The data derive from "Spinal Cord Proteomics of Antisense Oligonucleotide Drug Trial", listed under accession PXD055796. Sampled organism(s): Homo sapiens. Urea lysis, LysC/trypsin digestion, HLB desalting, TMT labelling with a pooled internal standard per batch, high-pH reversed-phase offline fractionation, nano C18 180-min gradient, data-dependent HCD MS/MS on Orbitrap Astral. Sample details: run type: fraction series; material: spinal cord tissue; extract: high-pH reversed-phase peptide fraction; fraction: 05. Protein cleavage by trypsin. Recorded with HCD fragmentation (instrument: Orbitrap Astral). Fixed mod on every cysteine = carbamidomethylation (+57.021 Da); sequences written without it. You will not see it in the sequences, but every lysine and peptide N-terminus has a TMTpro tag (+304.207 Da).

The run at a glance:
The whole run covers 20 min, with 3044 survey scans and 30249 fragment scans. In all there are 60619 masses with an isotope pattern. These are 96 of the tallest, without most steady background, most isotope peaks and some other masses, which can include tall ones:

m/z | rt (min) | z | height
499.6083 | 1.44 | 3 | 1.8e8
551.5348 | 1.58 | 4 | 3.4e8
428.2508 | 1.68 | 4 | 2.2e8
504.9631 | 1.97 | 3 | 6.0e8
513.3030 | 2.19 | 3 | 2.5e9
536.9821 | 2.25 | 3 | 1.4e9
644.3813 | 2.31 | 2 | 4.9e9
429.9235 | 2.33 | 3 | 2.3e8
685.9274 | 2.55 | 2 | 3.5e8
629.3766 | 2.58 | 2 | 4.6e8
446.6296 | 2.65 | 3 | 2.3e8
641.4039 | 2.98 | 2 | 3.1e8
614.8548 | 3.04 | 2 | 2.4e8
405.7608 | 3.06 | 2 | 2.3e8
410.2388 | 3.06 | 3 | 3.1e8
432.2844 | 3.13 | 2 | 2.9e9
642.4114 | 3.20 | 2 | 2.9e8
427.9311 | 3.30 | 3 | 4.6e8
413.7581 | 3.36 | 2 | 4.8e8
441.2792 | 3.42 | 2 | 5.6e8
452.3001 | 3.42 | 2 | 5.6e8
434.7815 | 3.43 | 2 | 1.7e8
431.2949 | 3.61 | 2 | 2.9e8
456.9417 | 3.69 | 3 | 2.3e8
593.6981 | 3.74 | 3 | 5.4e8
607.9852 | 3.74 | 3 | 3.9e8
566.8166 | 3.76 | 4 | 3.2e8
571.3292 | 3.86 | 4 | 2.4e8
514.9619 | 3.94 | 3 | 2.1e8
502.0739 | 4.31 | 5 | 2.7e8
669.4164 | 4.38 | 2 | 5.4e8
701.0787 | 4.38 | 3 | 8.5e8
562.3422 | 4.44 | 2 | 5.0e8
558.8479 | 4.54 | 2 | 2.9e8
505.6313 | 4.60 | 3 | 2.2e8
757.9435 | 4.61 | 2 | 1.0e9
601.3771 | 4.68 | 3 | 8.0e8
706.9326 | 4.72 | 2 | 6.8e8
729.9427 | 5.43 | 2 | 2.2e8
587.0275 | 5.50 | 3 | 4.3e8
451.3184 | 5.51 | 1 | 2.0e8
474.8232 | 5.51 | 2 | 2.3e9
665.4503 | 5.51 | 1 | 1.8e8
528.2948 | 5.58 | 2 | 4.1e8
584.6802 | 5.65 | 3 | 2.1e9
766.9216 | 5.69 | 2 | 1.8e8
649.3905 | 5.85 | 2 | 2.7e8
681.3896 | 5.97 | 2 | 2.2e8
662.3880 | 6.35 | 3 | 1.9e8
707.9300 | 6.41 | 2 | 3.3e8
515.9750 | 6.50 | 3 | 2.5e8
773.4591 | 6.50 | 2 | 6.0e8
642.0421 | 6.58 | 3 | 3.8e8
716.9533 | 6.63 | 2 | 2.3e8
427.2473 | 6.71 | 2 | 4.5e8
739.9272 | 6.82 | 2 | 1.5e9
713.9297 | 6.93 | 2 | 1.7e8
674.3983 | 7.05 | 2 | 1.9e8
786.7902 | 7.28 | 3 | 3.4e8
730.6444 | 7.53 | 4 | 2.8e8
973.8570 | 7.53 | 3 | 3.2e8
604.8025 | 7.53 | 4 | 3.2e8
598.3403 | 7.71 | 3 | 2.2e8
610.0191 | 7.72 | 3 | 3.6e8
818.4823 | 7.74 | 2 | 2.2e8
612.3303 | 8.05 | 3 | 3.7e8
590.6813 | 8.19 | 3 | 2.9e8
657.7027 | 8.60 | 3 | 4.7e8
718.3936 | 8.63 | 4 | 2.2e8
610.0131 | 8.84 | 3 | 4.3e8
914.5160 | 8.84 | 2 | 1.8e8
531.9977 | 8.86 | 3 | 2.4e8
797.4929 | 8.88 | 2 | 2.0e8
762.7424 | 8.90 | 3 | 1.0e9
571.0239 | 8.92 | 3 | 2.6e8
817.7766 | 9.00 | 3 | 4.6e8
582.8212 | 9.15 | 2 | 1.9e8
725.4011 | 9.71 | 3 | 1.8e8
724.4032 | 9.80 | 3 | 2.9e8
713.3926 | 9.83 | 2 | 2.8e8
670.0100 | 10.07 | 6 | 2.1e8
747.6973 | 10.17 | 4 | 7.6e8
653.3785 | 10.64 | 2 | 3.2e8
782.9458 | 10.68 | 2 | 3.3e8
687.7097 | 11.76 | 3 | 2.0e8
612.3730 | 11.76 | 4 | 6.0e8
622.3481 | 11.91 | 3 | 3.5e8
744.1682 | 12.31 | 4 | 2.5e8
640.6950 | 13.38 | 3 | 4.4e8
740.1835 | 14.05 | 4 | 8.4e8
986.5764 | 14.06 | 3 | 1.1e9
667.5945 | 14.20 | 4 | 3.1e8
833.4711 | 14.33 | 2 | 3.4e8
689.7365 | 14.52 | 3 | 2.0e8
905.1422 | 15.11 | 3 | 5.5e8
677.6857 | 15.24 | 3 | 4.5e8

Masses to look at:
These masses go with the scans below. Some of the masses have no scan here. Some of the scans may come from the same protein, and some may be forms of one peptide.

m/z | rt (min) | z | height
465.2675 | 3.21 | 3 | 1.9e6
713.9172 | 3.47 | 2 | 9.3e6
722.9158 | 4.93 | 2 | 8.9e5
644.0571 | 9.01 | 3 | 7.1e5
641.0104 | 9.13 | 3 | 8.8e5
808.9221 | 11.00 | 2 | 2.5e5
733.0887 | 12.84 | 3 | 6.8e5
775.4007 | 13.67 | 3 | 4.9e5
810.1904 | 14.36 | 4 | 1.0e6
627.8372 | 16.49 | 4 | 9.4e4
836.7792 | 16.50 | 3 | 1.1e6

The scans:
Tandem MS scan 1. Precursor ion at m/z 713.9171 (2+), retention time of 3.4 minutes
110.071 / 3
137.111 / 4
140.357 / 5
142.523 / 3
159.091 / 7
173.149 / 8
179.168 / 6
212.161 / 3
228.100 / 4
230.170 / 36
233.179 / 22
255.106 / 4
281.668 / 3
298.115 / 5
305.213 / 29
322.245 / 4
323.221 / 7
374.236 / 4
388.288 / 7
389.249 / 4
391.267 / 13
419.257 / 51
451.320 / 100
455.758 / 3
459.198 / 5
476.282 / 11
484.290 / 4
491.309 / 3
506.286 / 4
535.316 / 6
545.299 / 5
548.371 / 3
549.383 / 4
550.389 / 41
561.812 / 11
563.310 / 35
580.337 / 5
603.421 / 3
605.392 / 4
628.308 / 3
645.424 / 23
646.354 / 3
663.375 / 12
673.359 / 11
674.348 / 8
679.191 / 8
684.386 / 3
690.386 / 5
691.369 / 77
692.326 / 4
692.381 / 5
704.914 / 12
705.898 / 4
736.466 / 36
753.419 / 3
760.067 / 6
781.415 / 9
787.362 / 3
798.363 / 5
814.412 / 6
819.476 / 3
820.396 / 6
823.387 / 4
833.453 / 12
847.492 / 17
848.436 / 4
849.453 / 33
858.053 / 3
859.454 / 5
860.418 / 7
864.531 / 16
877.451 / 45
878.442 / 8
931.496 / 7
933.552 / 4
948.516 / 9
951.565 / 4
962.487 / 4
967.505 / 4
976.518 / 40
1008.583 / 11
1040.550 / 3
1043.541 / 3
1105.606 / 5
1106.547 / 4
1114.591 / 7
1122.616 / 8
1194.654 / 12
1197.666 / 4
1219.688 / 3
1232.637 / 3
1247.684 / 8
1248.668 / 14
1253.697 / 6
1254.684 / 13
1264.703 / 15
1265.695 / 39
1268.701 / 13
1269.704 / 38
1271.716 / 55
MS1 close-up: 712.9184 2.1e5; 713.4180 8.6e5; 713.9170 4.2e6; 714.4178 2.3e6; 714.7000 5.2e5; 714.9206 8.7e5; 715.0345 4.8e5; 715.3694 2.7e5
Annotation: 451.320 y1 +K, 550.389 y2 +V, 736.466 y3 +W, 864.531 y4 +Q, 951.565 y5 +S, 1008.583 y6 +G, 419.257 b1 +N, 476.282 b2 +G, 563.310 b3 +S, 691.369 b4 +Q, 877.451 b5 +W, 976.518 b6 +V, 847.492 y4-NH3, 933.552 y5-H2O, 545.299 b3-H2O, 673.359 b4-H2O, 674.348 b4-NH3, 860.418 b5-NH3, 391.267 a1, 535.316 a3, 663.375 a4, 849.453 a5, 948.516 a6, 704.914 parent-H2O^2, 459.198 GSQW internal, 159.091 imm W, 305.213 whole tag
Leading candidate: NGSQWVK (prob. 99%)
Source protein: Actin-related protein 2/3 complex subunit 1A (ARPC1A, Q92747)

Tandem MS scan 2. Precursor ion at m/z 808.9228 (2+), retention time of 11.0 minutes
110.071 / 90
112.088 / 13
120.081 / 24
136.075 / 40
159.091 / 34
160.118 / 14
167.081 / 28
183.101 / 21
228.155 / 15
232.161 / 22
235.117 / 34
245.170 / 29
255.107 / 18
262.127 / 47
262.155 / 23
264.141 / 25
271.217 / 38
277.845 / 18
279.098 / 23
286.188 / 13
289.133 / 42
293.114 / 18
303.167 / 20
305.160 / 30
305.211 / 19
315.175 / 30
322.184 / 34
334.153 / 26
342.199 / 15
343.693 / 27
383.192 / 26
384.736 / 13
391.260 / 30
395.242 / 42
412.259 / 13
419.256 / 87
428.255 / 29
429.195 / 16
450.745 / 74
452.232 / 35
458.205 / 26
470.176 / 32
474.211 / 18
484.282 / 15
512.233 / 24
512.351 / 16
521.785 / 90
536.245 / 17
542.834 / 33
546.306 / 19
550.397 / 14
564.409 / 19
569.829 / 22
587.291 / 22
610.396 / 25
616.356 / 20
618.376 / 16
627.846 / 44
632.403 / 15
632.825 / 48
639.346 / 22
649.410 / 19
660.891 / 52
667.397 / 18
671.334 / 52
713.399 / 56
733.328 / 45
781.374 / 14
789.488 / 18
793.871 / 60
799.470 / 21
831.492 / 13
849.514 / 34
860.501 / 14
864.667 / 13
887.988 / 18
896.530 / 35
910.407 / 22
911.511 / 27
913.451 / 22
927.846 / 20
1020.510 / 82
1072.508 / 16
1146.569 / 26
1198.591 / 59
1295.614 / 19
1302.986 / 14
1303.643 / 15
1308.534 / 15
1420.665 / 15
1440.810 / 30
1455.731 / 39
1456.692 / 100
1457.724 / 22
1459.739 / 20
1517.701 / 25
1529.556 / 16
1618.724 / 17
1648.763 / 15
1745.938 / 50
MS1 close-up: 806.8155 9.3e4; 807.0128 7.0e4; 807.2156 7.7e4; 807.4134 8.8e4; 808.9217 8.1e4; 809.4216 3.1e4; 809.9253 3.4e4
Annotation: 322.184 y2 +FR, 671.334 y4 +YW, 913.451 y6 +IE, 1198.591 y9 +PTS, 419.256 b1 +N, 305.160 y2-NH3, 799.470 b5-H2O, 391.260 a1, 112.088 imm R-NH3, 120.081 imm F, 136.075 imm Y, 159.091 imm W, 305.211 whole tag
Leading candidate: NPTSIEYWFR (prob. 90%)
Source protein: Serine/threonine-protein phosphatase 2A regulatory subunit B'' subunit alpha (PPP2R3A, Q06190)

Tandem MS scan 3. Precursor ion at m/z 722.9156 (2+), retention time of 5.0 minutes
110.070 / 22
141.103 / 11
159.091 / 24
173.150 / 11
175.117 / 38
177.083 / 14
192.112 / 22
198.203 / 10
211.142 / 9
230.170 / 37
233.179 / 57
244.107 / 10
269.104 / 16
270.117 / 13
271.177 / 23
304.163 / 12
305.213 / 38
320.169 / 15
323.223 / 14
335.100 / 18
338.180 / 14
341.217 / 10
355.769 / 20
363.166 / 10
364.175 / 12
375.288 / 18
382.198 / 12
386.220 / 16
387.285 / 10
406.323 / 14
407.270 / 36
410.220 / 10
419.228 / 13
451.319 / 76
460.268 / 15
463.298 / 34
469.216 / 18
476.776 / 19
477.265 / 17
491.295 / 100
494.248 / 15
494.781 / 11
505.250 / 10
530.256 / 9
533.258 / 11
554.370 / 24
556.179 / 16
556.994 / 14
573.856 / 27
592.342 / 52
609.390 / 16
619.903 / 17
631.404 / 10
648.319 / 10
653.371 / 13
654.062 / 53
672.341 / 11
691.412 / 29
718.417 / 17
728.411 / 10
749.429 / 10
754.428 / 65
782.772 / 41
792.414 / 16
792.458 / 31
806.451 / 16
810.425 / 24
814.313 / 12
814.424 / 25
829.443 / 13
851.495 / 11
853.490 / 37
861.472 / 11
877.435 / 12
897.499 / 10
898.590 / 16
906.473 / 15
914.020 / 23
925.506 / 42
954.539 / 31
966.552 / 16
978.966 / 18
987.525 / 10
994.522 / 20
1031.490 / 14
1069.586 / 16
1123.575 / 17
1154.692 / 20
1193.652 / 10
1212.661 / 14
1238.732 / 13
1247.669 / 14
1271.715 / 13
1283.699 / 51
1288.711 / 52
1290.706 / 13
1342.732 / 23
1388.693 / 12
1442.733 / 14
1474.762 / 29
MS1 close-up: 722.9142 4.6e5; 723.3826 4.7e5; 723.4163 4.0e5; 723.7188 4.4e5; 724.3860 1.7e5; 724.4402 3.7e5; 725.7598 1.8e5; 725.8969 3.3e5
Annotation: 451.319 y1 +K, 653.371 y3 +SD, 754.428 y4 +T, 853.490 y5 +V, 954.539 y6 +T, 491.295 b1 +W, 592.342 b2 +T, 691.412 b3 +V, 792.458 b4 +T, 994.522 b6 +SD, 861.472 b5-H2O, 463.298 a1, 159.091 imm W, 305.213 whole tag
Leading candidate: WTVTSDK (prob. 98%)
Source protein: Complex I intermediate-associated protein 30, mitochondrial (NDUFAF1, Q9Y375)

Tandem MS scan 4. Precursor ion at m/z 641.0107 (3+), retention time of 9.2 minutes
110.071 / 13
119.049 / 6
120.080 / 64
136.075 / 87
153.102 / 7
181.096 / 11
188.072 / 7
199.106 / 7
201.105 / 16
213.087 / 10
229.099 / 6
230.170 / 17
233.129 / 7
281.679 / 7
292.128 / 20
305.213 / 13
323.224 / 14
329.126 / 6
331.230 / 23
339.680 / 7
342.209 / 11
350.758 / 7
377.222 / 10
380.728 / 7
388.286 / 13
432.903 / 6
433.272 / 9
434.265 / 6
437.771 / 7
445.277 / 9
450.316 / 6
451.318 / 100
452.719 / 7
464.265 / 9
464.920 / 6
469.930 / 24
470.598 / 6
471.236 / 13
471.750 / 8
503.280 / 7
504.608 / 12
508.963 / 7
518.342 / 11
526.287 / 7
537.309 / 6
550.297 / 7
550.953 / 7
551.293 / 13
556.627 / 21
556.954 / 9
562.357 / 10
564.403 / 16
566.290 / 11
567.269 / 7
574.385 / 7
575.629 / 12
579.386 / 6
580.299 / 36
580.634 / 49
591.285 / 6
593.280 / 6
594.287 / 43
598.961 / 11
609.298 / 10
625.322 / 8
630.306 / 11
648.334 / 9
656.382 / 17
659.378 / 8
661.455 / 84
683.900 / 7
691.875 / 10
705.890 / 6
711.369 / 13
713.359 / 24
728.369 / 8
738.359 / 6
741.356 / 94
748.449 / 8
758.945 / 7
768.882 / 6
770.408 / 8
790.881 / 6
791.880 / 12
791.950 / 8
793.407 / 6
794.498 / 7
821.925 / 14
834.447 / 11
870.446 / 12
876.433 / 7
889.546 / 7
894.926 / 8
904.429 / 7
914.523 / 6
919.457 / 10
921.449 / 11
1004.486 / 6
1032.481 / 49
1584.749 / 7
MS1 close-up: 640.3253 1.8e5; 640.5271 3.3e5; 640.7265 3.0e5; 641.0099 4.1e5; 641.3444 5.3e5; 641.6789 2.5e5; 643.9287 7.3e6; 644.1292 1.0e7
Annotation: 451.318 y1 +K, 564.403 y2 +L, 661.455 y3 +P, 331.230 y3^2, 889.546 y5 +PM, 445.277 y5^2, 594.287 b2 +EC, 741.356 b3 +F, 1032.481 b5 +YQ, 566.290 a2, 713.359 a3, 1004.486 a5, 201.105 PM-CO internal, 229.099 PM internal, 292.128 YQ internal, 120.080 imm F, 136.075 imm Y, 305.213 whole tag
Leading candidate: ECFYQPMPLK (prob. 99%)
Source protein: Transmembrane emp24 domain-containing protein 5 (TMED5, Q9Y3A6)

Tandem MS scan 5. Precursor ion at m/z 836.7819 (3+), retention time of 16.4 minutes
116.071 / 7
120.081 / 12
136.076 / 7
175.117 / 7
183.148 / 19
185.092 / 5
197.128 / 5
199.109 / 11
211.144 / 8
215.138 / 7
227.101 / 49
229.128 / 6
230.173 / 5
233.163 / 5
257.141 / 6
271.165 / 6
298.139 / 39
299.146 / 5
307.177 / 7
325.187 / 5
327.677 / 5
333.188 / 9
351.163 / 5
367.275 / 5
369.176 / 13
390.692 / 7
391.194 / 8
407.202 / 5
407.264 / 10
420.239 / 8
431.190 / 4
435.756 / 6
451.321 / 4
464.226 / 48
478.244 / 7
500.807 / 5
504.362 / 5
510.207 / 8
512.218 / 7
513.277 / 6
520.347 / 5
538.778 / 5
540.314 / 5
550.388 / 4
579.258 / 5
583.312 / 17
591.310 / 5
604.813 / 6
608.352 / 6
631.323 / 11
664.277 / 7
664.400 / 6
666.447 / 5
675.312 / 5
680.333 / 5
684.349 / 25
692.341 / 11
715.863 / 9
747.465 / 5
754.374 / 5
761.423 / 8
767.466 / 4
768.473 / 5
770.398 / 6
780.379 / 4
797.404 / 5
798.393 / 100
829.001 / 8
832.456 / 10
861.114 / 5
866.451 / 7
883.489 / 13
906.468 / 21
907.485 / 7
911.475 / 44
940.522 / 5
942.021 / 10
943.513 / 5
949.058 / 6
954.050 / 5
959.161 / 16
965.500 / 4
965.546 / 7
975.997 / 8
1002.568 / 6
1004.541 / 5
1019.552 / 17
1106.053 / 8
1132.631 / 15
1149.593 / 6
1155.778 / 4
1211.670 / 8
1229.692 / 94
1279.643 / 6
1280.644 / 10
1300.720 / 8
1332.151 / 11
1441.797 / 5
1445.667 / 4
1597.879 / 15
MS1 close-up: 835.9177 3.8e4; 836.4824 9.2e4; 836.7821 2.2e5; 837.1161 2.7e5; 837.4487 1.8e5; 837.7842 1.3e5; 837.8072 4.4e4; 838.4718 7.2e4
Annotation: 175.117 y1 +R, 333.188 y3 +SA, 464.226 y4 +M, 579.258 y5 +D, 692.341 y6 +L, 906.468 y8 +TI, 1019.552 y9 +L, 1132.631 y10 +L, 1229.692 y11 +P, 1300.720 y12 +A, 1597.879 y15 +PEA, 420.239 b1 +D, 583.312 b2 +Y, 684.349 b3 +T, 798.393 b4 +N, 911.475 b5 +L, 1279.643 b9, 229.128 y2-NH3, 675.312 y6-NH3, 1211.670 y11-H2O, 780.379 b4-H2O, 770.398 a4, 183.148 LP-CO internal, 197.128 LT-H2O internal, 199.109 PE-CO internal, 211.144 LP internal, 215.138 LT internal, 227.101 PE internal, 298.139 PEA internal, 325.187 NLP internal, 369.176 PEAA internal, 136.076 imm Y
Leading candidate: DYTNLPEAAPLLTILDMSAR (prob. 99%)
Source protein: Nucleoredoxin (NXN, Q6DKJ4)

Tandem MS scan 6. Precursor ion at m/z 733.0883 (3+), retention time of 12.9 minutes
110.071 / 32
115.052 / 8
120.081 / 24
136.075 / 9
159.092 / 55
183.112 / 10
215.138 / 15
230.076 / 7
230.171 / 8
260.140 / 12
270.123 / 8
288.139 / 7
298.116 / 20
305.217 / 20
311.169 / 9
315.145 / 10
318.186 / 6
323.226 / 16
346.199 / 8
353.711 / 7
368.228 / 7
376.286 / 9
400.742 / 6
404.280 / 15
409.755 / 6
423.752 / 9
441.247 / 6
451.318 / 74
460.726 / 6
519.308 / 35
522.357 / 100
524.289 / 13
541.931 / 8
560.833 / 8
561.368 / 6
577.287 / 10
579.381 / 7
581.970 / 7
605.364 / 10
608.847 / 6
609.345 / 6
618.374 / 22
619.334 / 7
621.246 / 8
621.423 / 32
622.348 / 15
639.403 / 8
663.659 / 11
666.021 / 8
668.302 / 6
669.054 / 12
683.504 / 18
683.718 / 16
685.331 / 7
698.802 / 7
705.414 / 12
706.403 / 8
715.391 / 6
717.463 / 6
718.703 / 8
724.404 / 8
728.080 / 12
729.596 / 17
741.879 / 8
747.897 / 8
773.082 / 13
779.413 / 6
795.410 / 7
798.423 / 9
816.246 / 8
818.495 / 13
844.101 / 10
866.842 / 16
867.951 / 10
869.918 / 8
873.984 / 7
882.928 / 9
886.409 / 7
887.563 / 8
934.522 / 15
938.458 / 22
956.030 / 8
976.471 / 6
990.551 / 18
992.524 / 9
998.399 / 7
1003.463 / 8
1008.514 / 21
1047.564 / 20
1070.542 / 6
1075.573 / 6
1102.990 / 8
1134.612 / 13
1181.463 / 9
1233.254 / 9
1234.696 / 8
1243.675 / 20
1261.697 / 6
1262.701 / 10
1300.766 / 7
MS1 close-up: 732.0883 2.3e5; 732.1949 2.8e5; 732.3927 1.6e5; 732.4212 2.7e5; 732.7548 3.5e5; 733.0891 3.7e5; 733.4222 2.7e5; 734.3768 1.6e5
Annotation: 451.318 y1 +K, 522.357 y2 +A, 621.423 y3 +V, 404.280 b1 +V, 519.308 b2 +D, 618.374 b3 +V, 705.414 b4 +S, 818.495 b5 +L, 990.551 b7 +DG, 1047.564 b8 +G, 1261.697 b10 +LT, 1243.675 b10-H2O, 376.286 a1, 230.076 DGG internal, 159.092 imm W, 305.217 whole tag, 1262.701 b10+i
Leading candidate: VDVSLDGGLTWQVAK with an M+1 precursor (prob. 99%)
Source protein: Sulfite oxidase, mitochondrial (SUOX, P51687)

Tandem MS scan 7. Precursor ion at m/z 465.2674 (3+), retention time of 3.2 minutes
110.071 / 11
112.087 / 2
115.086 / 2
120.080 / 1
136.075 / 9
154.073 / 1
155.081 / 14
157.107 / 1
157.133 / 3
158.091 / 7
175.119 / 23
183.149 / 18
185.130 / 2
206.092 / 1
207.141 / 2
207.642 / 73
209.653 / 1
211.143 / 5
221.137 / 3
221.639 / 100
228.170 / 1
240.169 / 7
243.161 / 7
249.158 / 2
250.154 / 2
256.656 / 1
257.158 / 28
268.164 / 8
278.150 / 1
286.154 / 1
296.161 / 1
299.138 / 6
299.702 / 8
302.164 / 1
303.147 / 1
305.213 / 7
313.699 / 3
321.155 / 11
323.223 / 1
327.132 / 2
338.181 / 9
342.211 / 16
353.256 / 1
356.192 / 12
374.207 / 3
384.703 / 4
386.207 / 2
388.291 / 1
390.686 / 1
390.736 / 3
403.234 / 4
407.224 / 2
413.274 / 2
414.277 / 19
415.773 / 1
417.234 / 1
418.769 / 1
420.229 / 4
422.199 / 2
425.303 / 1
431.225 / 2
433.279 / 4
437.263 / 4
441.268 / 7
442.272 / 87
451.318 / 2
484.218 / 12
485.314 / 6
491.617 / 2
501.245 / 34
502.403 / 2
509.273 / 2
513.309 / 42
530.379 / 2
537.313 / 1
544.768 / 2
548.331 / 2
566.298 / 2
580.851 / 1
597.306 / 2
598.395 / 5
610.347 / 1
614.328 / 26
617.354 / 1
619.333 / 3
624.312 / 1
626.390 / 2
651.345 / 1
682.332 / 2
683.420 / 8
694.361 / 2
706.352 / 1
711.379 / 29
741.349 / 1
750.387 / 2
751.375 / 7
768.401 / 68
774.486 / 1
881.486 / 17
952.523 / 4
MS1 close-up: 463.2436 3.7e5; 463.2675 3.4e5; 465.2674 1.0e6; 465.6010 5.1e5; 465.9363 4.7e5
Annotation: 175.119 y1 +R, 338.181 y2 +Y, 501.245 y3 +Y, 614.328 y4 +I, 711.379 y5 +P, 356.192 y5^2, 768.401 y6 +G, 384.703 y6^2, 881.486 y7 +L, 952.523 y8 +A, 442.272 b1 +H, 221.639 b1^2, 513.309 b2 +A, 257.158 b2^2, 626.390 b3 +L, 313.699 b3^2, 683.420 b4 +G, 342.211 b4^2, 390.736 b5^2 +P, 610.347 b8^2 +IYY, 157.107 y1-H2O, 158.091 y1-NH3, 321.155 y2-NH3, 484.218 y3-NH3, 597.306 y4-NH3, 751.375 y6-NH3, 414.277 a1, 485.314 a2, 598.395 a3, 155.081 GP internal, 157.133 AL-CO internal, 183.149 PI-CO internal, 185.130 AL internal, 211.143 PI internal, 268.164 LGP internal, 299.138 YY-CO internal, 327.132 YY internal, 374.207 PIY internal, 431.225 GPIY internal, 110.071 imm H, 112.087 imm R-NH3, 136.075 imm Y, 305.213 whole tag
Leading candidate: HALGPIYYR (prob. 99%)
Source protein: Ras-related protein Rab-21 (RAB21, Q9UL25)

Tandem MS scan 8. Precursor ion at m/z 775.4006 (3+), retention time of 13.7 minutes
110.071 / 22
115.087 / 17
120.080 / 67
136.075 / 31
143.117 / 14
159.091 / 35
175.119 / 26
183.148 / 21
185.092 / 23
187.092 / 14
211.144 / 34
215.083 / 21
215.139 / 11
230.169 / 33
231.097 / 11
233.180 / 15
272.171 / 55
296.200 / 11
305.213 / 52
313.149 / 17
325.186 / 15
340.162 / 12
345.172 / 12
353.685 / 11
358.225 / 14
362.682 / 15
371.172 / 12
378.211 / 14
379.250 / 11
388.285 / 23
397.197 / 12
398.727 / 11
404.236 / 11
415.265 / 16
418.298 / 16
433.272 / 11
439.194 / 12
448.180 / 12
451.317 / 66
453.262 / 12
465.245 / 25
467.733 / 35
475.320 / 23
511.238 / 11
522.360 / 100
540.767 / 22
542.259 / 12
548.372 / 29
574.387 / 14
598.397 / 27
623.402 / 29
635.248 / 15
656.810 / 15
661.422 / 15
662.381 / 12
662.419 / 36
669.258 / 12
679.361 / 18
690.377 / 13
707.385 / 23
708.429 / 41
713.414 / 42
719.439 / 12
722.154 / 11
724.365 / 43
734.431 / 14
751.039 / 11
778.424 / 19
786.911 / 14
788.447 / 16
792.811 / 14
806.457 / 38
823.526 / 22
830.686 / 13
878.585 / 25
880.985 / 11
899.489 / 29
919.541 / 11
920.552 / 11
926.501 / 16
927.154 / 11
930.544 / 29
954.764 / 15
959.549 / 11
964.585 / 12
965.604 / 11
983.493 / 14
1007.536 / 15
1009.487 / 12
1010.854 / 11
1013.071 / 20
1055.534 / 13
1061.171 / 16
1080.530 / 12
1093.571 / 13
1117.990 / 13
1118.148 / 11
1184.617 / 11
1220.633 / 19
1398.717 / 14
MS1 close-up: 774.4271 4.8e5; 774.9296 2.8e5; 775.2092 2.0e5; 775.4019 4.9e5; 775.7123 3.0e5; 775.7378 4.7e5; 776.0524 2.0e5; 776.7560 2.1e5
Annotation: 451.317 y1 +K, 598.397 y2 +F, 713.414 y3 +D, 899.489 y4 +W, 465.245 b1 +C, 724.365 b4 +TTG, 1009.487 b7 +IDG, 1080.530 b8 +A, 120.080 imm F, 159.091 imm W, 305.213 whole tag
Leading candidate: CTTGIDGAMTIWDFK (prob. 99%)
Source protein: Actin-related protein 2/3 complex subunit 1A (ARPC1A, Q92747)

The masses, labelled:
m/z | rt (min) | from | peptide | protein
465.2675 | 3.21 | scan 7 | HALGPIYYR | RAB21
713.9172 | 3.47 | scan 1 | NGSQWVK | ARPC1A
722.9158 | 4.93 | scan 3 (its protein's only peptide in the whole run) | WTVTSDK | NDUFAF1 (rests on one peptide)
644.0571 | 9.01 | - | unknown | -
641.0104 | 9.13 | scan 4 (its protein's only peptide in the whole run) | ECFYQPMPLK | TMED5 (rests on one peptide)
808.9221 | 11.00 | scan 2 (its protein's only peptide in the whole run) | NPTSIEYWFR | PPP2R3A (rests on one peptide)
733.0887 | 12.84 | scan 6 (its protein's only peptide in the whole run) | VDVSLDGGLTWQVAK with an M+1 precursor | SUOX (rests on one peptide)
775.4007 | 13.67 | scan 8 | CTTGIDGAMTIWDFK | ARPC1A
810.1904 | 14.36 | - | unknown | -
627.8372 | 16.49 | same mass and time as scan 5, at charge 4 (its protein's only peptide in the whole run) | DYTNLPEAAPLLTILDMSAR | NXN (rests on one peptide)
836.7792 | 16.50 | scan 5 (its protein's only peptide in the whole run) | DYTNLPEAAPLLTILDMSAR | NXN (rests on one peptide)

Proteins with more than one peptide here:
- Scans 1 and 8: 2 peptides of Actin-related protein 2/3 complex subunit 1A (ARPC1A, Q92747). These scans cover residues 38-44 and 344-358 of its 370 residues.